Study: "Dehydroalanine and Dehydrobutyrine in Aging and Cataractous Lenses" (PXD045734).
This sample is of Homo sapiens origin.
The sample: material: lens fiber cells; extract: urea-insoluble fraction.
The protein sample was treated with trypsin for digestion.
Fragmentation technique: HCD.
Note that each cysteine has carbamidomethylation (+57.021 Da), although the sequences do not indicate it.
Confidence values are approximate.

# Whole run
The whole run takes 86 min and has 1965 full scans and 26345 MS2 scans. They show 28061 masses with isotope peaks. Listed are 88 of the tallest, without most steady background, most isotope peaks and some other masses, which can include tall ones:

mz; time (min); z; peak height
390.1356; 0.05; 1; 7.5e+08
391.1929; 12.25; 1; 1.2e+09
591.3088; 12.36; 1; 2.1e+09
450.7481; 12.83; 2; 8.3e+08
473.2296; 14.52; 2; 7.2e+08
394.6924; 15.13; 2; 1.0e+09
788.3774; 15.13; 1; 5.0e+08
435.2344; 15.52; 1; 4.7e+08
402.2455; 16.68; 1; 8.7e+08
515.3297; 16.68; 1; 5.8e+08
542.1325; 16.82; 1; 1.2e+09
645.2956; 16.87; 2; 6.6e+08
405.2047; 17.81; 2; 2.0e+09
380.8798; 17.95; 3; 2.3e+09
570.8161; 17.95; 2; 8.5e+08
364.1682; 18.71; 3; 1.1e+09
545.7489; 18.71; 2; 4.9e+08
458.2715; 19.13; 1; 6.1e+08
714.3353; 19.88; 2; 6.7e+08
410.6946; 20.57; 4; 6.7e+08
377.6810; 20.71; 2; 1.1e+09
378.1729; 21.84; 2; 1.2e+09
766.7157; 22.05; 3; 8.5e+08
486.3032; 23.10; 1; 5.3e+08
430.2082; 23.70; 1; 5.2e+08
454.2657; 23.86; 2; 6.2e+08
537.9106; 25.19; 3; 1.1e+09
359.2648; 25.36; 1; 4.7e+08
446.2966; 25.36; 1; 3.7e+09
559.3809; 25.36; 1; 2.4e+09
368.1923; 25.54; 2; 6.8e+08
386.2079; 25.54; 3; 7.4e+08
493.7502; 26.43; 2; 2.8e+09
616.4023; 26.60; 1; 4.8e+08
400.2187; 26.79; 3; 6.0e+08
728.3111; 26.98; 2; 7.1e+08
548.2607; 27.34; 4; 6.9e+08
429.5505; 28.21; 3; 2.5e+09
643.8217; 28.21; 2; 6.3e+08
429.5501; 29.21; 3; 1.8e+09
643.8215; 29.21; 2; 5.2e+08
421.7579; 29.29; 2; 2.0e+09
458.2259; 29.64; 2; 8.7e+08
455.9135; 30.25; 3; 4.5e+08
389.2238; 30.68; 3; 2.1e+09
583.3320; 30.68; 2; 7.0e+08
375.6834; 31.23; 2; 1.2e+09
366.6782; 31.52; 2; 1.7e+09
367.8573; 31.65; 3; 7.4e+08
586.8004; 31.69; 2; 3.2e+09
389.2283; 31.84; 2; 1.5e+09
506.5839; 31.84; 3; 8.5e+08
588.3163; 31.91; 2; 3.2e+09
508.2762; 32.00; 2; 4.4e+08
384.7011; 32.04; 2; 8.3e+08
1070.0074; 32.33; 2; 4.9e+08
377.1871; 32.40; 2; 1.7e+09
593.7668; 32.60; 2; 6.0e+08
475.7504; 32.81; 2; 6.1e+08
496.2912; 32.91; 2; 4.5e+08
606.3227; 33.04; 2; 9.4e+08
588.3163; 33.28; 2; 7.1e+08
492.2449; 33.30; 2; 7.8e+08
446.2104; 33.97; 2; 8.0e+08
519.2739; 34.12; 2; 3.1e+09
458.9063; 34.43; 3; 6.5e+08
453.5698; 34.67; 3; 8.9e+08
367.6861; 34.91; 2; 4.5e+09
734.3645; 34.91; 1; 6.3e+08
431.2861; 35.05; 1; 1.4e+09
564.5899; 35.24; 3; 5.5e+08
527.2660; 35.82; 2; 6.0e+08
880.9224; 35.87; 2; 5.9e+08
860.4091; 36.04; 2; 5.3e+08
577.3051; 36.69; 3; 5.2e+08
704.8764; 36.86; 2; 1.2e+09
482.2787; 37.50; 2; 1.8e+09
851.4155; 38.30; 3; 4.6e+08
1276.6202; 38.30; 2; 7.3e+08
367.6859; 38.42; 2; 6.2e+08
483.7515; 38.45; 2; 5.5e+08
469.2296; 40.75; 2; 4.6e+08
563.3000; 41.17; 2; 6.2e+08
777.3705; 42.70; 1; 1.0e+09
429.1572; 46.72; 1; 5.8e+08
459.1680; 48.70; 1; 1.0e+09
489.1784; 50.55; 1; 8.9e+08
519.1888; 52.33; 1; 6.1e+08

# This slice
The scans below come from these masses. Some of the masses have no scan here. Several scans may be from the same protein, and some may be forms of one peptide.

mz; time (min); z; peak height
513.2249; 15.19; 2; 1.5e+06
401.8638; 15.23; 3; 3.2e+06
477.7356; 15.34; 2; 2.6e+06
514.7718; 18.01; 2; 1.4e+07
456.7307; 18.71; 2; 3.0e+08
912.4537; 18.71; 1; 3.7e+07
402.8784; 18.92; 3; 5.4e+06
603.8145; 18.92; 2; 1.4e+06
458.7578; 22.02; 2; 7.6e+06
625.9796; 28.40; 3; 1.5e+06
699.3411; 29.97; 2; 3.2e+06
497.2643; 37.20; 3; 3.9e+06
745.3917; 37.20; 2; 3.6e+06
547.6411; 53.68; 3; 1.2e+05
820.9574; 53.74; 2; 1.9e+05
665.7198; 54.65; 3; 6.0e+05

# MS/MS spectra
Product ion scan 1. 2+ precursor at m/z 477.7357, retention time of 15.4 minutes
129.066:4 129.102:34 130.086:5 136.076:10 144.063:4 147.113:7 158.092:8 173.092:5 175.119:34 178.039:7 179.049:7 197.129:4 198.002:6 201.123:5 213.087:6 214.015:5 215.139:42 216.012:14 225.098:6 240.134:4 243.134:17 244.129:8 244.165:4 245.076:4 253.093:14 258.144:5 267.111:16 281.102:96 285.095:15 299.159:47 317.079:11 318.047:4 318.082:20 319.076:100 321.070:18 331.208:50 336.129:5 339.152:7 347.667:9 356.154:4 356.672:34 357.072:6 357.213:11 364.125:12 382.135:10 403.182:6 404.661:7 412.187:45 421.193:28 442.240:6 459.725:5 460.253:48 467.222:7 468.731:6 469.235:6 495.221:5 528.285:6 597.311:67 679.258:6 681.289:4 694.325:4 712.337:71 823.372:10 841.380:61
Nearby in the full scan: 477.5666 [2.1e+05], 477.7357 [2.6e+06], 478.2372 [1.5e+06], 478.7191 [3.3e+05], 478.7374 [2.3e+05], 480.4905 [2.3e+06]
Matched peaks: 158.092 [y1-NH3+]; 175.119 [y1+]; 215.139 [a2+]; 225.098 [int(N[+0.9840]H-CO)]; 243.134 [b2+]; 245.076 [int(EN[+0.9840])]; 253.093 [int(N[+0.9840]H)]; 299.159 [y5++]; 331.208 [y3+]; 347.667 [y6-H2O++]; 356.672 [y6++]; 364.125 [int(EN[+0.9840]H-H2O)]; 382.135 [int(EN[+0.9840]H)]; 412.187 [y7-H2O++]; 421.193 [y7++]; 442.240 [y4-H2O+]; 460.253 [y4+]; 467.222 [a4+]; 468.731 [prec-H2O++]; 469.235 [prec-H2O++ iso1]; 495.221 [b4+]; 597.311 [y5+]; 681.289 [b6+]; 694.325 [y6-H2O+]; 712.337 [y6+]; 823.372 [y7-H2O+]; 841.380 [y7+]
Call: IEN[+0.9840]HEGVR - high
Source protein: Pyruvate kinase PKM (PKM, P14618)

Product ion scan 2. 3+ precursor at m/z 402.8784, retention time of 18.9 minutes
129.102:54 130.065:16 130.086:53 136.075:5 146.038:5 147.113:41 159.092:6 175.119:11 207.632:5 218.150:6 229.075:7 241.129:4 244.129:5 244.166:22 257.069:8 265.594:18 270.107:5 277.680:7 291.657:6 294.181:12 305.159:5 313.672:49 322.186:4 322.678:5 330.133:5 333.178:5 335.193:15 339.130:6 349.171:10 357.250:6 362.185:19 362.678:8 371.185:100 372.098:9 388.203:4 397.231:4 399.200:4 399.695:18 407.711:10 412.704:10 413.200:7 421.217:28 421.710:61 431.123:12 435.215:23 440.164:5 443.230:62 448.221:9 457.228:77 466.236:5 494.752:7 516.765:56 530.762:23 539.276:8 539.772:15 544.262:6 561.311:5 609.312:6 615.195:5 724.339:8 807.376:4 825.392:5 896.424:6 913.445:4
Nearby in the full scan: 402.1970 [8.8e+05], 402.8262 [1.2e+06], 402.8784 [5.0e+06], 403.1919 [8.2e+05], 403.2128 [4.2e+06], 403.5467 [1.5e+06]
Matched peaks: 129.102 [y1-H2O+]; 130.086 [y1-NH3+]; 147.113 [y1+]; 207.632 [b3++]; 241.129 [b2-NH3+]; 294.181 [y2+]; 305.159 [b5-NH3++]; 313.672 [b5++]; 371.185 [b6++]; 397.231 [b3-NH3+]; 412.704 [b7-H2O++]; 413.200 [b7-NH3++]; 421.710 [b7++]; 448.221 [b8-H2O++]; 457.228 [b8++]; 466.236 [y8-H2O++]; 530.762 [b9++]; 609.312 [b5-NH3+]; 724.339 [b6-NH3+]; 825.392 [b7-NH3+]; 896.424 [b8-NH3+]; 913.445 [b8+]
Call: TRRPDN[+0.9840]TAFK - high
Source protein: Cell cycle control protein 50A (TMEM30A, Q9NV96)

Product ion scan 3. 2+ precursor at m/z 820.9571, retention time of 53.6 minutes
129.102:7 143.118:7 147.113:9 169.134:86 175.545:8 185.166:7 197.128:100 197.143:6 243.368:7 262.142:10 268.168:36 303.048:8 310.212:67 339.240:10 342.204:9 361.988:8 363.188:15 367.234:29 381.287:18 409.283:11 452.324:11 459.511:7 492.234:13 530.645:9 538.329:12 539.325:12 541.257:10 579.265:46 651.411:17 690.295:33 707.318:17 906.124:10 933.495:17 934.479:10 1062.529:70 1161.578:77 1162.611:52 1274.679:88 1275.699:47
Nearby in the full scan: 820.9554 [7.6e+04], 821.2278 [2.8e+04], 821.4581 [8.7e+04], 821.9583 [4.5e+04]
Matched peaks: 129.102 [y1-H2O+]; 143.118 [a2+]; 147.113 [y1+]; 169.134 [int(PV-CO)]; 197.128 [int(PV)]; 262.142 [y2+]; 268.168 [b3+]; 310.212 [int(LPV)]; 339.240 [a4+]; 342.204 [int(LVE)]; 363.188 [y3+]; 367.234 [b4+]; 409.283 [int(PVLV)]; 492.234 [y4+]; 579.265 [y5+]; 651.411 [int(PVLVEL)]; 690.295 [y6-NH3+]; 707.318 [y6+]; 933.495 [y8+]; 1062.529 [y9+]; 1161.578 [y10+]; 1274.679 [y11+]
Call: GLPVLVELLQSETDK - high
Source protein: Splicing regulator ARVCF (ARVCF, O00192)

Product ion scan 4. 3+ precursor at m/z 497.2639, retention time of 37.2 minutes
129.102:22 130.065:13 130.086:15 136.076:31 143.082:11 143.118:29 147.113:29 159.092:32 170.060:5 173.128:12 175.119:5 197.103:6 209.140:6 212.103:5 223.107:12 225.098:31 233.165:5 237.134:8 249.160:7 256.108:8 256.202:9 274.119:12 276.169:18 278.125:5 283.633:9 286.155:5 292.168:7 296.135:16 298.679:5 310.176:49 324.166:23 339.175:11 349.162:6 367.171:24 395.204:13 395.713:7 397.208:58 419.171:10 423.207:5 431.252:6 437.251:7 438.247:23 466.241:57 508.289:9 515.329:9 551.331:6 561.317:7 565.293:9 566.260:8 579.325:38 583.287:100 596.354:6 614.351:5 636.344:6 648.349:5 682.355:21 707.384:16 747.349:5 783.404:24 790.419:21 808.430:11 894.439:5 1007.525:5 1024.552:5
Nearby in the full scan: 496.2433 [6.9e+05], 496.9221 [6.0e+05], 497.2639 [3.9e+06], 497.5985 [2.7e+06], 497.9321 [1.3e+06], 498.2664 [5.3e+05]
Matched peaks: 129.102 [y1-H2O+]; 130.086 [y1-NH3+]; 136.076 [immonium Y]; 143.082 [b2+]; 147.113 [y1+]; 159.092 [immonium W]; 197.103 [int(SH-CO)]; 209.140 [int(HV-CO)]; 212.103 [b3-H2O+]; 225.098 [int(SH)]; 237.134 [int(HV)]; 256.108 [int(WS-H2O)]; 274.119 [int(WS)]; 278.125 [int(ASH-H2O)]; 283.633 [y4-NH3++]; 286.155 [int(VW)]; 292.168 [y2-H2O+]; 296.135 [int(ASH)]; 310.176 [y2+]; 324.166 [int(SHV)]; 339.175 [a4+]; 349.162 [b4-H2O+]; 367.171 [b4+]; 395.204 [int(ASHV)]; 395.713 [b8-H2O++]; 397.208 [y3+]; 437.251 [int(SHVL)]; 438.247 [a5+]; 466.241 [b5+]; 551.331 [a6+]; 561.317 [b6-H2O+]; 566.260 [y4-NH3+]; 579.325 [b6+]; 583.287 [y4+]; 682.355 [y5+]; 707.384 [b7+]; 783.404 [y6+]; 790.419 [b8-H2O+]; 808.430 [b8+]; 894.439 [y7-NH3+]; 1007.525 [y8-NH3+]; 1024.552 [y8+]
Call: AASHVLQTVWSYK - high
Source protein: Splicing regulator ARVCF (ARVCF, O00192)

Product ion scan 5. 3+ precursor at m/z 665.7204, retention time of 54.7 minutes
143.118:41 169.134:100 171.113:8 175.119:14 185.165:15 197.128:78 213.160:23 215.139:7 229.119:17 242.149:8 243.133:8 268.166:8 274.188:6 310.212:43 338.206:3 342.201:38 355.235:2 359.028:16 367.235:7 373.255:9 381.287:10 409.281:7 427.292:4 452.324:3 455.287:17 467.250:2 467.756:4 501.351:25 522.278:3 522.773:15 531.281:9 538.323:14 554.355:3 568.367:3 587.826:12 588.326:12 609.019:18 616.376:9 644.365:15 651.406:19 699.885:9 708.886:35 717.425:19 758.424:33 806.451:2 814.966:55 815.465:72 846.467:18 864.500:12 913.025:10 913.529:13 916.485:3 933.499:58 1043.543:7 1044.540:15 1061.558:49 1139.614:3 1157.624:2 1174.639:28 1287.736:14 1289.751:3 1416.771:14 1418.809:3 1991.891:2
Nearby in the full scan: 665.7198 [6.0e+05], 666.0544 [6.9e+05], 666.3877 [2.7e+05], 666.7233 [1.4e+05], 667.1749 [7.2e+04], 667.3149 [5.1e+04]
Against scan 3, this peptide measures about 354.24 Da heavier. Recurring here: scan 3's b3+ and b4+. Shifted by that mass: scan 3's y1+ to 501.351 (y4+ here), y2+ to 616.376 (y5+ here), y3+ to 717.425 (y6+ here), y4+ to 846.467 (y7+ here), y5+ to 933.499 (y8+ here).
Matched peaks: 143.118 [a2+]; 169.134 [int(PV-CO)]; 171.113 [b2+]; 175.119 [y1+]; 185.165 [int(VL-CO)]; 197.128 [int(PV)]; 213.160 [int(VL)]; 215.139 [int(EL-CO)]; 229.119 [int(VE)]; 242.149 [int(LQ)]; 243.133 [int(EL)]; 268.166 [b3+]; 274.188 [y2+]; 310.212 [int(LPV)]; 342.201 [int(LVE)]; 355.235 [int(LLQ)]; 367.235 [b4+]; 373.255 [y3+]; 409.281 [int(PVLV)]; 455.287 [int(LVEL)]; 467.250 [y8++]; 501.351 [y4+]; 522.278 [y9-H2O++]; 522.773 [y9-NH3++]; 531.281 [y9++]; 538.323 [int(PVLVE)]; 587.826 [y10++]; 588.326 [y10++ iso1]; 609.019 [y16+++]; 616.376 [y5+]; 644.365 [y11++]; 651.406 [int(PVLVEL)]; 699.885 [y12-H2O++]; 708.886 [y12++]; 717.425 [y6+]; 758.424 [y13++]; 806.451 [y14-NH3++]; 814.966 [y14++]; 815.465 [y14++ iso1]; 846.467 [y7+]; 864.500 [y15++]; 913.025 [y16++]; 913.529 [y16++ iso1]; 933.499 [y8+]; 1043.543 [y9-H2O+]; 1044.540 [y9-NH3+]; 1061.558 [y9+]; 1157.624 [y10-NH3+]; 1174.639 [y10+]; 1287.736 [y11+]; 1416.771 [y12+]
Call: GLPVLVELLQSETDKVVR - high
Source protein: Splicing regulator ARVCF (ARVCF, O00192)

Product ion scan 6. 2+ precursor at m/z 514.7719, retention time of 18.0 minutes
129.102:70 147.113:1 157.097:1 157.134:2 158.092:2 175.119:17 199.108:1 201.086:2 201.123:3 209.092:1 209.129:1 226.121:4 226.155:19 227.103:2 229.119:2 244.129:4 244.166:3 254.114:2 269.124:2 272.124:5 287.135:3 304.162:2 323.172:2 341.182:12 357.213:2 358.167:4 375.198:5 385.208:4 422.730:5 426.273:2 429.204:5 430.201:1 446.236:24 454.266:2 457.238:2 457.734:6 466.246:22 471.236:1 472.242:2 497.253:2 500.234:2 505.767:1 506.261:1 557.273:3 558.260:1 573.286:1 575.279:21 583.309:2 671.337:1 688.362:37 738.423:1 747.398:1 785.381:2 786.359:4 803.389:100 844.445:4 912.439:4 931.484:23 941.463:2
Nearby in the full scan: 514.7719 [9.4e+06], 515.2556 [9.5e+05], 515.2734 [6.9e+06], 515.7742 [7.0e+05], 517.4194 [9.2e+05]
Matched peaks: 158.092 [y1-NH3+]; 175.119 [y1+]; 201.086 [int(EA)]; 201.123 [int(DL-CO)]; 209.129 [b2-NH3+]; 226.155 [b2+]; 229.119 [int(DL)]; 244.129 [int(KD)]; 254.114 [int(EAA-H2O)]; 272.124 [int(EAA)]; 287.135 [y2-NH3+]; 304.162 [y2+]; 323.172 [b3-H2O+]; 341.182 [b3+]; 357.213 [int(KDL)]; 375.198 [y3+]; 385.208 [int(LEAA)]; 426.273 [a4+]; 446.236 [y4+]; 454.266 [b4+]; 457.238 [y8-H2O++]; 457.734 [y8-NH3++]; 466.246 [y8++]; 505.767 [prec-H2O++]; 506.261 [prec-NH3++]; 557.273 [y5-H2O+]; 575.279 [y5+]; 583.309 [b5+]; 671.337 [y6-NH3+]; 688.362 [y6+]; 785.381 [y7-H2O+]; 786.359 [y7-NH3+]; 803.389 [y7+]; 931.484 [y8+]
Call: PKDLEAAER - high
Source protein: Lactase-like protein (LCTL, Q6UWM7)

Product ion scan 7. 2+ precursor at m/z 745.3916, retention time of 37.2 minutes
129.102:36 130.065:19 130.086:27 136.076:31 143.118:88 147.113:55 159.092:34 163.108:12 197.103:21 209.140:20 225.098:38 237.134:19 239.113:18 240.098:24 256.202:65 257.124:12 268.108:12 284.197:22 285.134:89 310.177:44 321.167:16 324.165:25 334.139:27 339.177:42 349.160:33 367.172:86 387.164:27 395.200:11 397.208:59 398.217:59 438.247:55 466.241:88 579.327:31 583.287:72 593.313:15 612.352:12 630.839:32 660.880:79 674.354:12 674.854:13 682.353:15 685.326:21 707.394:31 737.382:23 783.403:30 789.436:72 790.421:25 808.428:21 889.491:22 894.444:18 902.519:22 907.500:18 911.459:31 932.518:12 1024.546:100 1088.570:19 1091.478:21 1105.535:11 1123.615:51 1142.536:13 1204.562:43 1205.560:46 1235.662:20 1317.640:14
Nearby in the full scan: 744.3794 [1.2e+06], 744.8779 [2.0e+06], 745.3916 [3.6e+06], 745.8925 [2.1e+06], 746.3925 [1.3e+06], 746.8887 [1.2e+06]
Same neutral mass as scan 4, in a different charge state and at about the same time. Recurring here: scan 4's b8+, y1+, y2+, y3+, y4+, y5+, y6+ and y8+.
Matched peaks: 129.102 [y1-H2O+]; 130.086 [y1-NH3+]; 136.076 [immonium Y]; 147.113 [y1+]; 159.092 [immonium W]; 197.103 [int(SH-CO)]; 209.140 [int(HV-CO)]; 225.098 [int(SH)]; 237.134 [int(HV)]; 310.177 [y2+]; 324.165 [int(SHV)]; 339.177 [a4+]; 349.160 [b4-H2O+]; 367.172 [b4+]; 397.208 [y3+]; 438.247 [a5+]; 466.241 [b5+]; 579.327 [b6+]; 583.287 [y4+]; 630.839 [y10++]; 674.354 [y11++]; 674.854 [y11++ iso1]; 682.353 [y5+]; 783.403 [y6+]; 790.421 [b8-H2O+]; 808.428 [b8+]; 889.491 [b9-H2O+]; 894.444 [y7-NH3+]; 907.500 [b9+]; 911.459 [y7+]; 1024.546 [y8+]; 1123.615 [y9+]
Call: AASHVLQTVWSYK - high
Source protein: Splicing regulator ARVCF (ARVCF, O00192)

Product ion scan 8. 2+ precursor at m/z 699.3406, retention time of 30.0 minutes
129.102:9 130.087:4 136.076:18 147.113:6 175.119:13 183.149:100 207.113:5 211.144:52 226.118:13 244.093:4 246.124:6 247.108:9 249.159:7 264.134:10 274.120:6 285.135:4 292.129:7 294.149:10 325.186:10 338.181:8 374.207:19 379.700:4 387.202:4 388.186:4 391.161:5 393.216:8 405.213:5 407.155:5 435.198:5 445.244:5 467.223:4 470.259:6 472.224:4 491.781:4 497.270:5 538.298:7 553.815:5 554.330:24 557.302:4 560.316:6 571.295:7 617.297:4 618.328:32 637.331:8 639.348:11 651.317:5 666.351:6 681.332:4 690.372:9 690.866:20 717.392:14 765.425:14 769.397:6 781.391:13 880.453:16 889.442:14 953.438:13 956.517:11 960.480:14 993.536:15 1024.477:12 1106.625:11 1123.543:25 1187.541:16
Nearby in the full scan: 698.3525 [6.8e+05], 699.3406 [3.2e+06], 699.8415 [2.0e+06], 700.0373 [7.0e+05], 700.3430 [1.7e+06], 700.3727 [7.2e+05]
Matched peaks: 129.102 [y1-H2O+]; 130.087 [y1-NH3+]; 136.076 [immonium Y]; 147.113 [y1+]; 183.149 [a2+]; 211.144 [b2+]; 226.118 [int(PQ)]; 244.093 [int(AGD)]; 292.129 [int(YAG)]; 294.149 [y2+]; 325.186 [int(PQV)]; 374.207 [b3+]; 393.216 [y3+]; 405.213 [int(IYAG)]; 407.155 [int(YAGD)]; 445.244 [b4+]; 472.224 [int(PQVM[+15.9949])]; 554.330 [y5-CH4SO+]; 617.297 [b6+]; 618.328 [y5+]; 717.392 [y6-CH4SO+]; 781.391 [y6+]; 889.442 [y8-CH4SO+]; 953.438 [y8+]; 960.480 [y9-CH4SO+]; 1024.477 [y9+]; 1123.543 [y10-CH4SO+]; 1187.541 [y10+]
Call: PIYAGDYPQVM[+15.9949]K - high
Source protein: Lactase-like protein (LCTL, Q6UWM7)

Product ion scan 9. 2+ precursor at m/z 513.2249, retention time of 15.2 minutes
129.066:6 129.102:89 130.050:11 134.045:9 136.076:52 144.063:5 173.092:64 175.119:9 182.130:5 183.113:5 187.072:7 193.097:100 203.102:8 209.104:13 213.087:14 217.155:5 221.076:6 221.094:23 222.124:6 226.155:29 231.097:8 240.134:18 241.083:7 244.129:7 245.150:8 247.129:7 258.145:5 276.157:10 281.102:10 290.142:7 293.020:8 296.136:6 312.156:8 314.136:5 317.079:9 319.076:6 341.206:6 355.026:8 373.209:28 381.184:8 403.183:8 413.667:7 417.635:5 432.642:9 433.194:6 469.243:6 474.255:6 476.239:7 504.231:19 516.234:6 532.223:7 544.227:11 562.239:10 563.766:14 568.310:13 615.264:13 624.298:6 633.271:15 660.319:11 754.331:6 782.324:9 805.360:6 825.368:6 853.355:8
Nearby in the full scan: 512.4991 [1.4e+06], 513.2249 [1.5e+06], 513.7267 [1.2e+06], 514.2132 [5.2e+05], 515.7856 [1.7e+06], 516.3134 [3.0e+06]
Matched peaks: 136.076 [immonium Y]; 173.092 [y2+]; 193.097 [a2+]; 221.094 [b2+]; 244.129 [y3+]; 296.136 [int(TGH)]; 381.184 [y4+]; 403.183 [y8++]; 433.194 [int(TGHH)]; 754.331 [a7+]; 782.324 [b7+]; 805.360 [y8+]; 825.368 [a8+]; 853.355 [b8+]
Call: GYETGHHAPG - very low
Source protein: Lactase-like protein (LCTL, Q6UWM7), if the peptide is right

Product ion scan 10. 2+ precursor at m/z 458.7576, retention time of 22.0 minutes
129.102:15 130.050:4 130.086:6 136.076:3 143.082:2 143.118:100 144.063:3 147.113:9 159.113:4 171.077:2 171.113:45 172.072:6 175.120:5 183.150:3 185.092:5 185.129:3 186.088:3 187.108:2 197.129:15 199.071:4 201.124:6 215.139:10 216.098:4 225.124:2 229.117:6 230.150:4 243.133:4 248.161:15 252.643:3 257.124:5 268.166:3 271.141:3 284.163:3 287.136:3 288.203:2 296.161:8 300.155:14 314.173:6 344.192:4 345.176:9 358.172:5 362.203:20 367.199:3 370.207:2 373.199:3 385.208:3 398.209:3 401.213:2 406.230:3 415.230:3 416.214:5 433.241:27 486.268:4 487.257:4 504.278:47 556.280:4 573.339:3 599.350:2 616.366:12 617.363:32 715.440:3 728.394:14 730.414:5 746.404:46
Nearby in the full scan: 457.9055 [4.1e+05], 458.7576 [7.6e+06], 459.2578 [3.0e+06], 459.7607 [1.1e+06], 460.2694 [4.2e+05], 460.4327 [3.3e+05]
Matched peaks: 129.102 [y1-H2O+]; 130.086 [y1-NH3+]; 143.082 [int(AA)]; 143.118 [a2+]; 147.113 [y1+]; 171.113 [b2+]; 185.129 [int(LA)]; 186.088 [int(AN)]; 201.124 [int(VE-CO)]; 215.139 [int(EL-CO)]; 216.098 [int(NT)]; 225.124 [int(EL-H2O)]; 229.117 [int(VE)]; 230.150 [y2-H2O+]; 243.133 [int(EL)]; 248.161 [y2+]; 252.643 [y5++]; 257.124 [int(AAN)]; 287.136 [int(ANT)]; 296.161 [int(ELA-H2O)]; 300.155 [b3+]; 314.173 [int(ELA)]; 344.192 [y3-H2O+]; 345.176 [y3-NH3+]; 358.172 [int(AANT)]; 362.203 [y3+]; 370.207 [int(LAAN)]; 385.208 [int(ELAA)]; 415.230 [y4-H2O+]; 416.214 [y4-NH3+]; 433.241 [y4+]; 486.268 [y5-H2O+]; 504.278 [y5+]; 599.350 [y6-H2O+]; 617.363 [y6+]; 728.394 [y7-H2O+]; 746.404 [y7+]
Call: AVELAANTK - high
Source protein: Transketolase (TKT, P29401)

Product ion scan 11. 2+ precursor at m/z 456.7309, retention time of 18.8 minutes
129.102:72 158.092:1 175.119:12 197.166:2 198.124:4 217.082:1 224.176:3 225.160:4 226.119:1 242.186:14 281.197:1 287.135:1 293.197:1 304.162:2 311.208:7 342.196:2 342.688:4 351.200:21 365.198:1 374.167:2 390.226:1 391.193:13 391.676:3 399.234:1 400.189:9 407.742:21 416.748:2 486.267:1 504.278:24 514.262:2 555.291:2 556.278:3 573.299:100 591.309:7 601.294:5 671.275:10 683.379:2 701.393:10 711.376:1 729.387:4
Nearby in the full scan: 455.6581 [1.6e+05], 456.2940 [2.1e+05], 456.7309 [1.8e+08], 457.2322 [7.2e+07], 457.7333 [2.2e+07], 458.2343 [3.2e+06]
Matched peaks: 158.092 [y1-NH3+]; 175.119 [y1+]; 217.082 [int(SE)]; 224.176 [b2-H2O+]; 225.160 [b2-NH3+]; 242.186 [b2+]; 287.135 [y2-NH3+]; 304.162 [y2+]; 311.208 [b3-H3PO4+]; 351.200 [y6-H3PO4++]; 374.167 [y3-NH3+]; 391.193 [y3+]; 391.676 [y6-NH3++]; 400.189 [y6++]; 407.742 [prec-H3PO4++]; 486.267 [y4-H2O+]; 504.278 [y4+]; 573.299 [y5-H3PO4+]; 671.275 [y5+]; 701.393 [y6-H3PO4+]
Call: LKS[+79.9663]ISER - high
Source protein: Lens fiber major intrinsic protein (MIP, P30301)

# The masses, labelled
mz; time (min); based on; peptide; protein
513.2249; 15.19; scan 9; GYETGHHAPG (only a guess); LCTL, if the peptide is right
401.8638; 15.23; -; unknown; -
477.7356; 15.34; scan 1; IEN[+0.9840]HEGVR; PKM
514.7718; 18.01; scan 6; PKDLEAAER; LCTL
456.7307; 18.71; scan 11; LKS[+79.9663]ISER; MIP
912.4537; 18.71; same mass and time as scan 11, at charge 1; LKS[+79.9663]ISER; MIP
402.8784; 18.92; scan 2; TRRPDN[+0.9840]TAFK; TMEM30A
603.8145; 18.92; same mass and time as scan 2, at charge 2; TRRPDN[+0.9840]TAFK; TMEM30A
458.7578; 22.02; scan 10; AVELAANTK; TKT
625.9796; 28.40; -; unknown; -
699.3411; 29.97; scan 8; PIYAGDYPQVM[+15.9949]K; LCTL
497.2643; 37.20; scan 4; AASHVLQTVWSYK; ARVCF
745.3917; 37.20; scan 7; AASHVLQTVWSYK; ARVCF
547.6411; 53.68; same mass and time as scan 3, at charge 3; GLPVLVELLQSETDK; ARVCF
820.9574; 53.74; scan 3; GLPVLVELLQSETDK; ARVCF
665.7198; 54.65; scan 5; GLPVLVELLQSETDKVVR; ARVCF

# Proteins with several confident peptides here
- Scans 3, 4, 5 and 7: 3 peptides of Splicing regulator ARVCF (ARVCF, O00192). These scans cover residues 710-727 and 821-833 of its 962 residues.
- Scans 6 and 8: 2 peptides of Lactase-like protein (LCTL, Q6UWM7). These scans cover residues 273-281 and 293-304 of its 567 residues. Scan 9 may belong here too.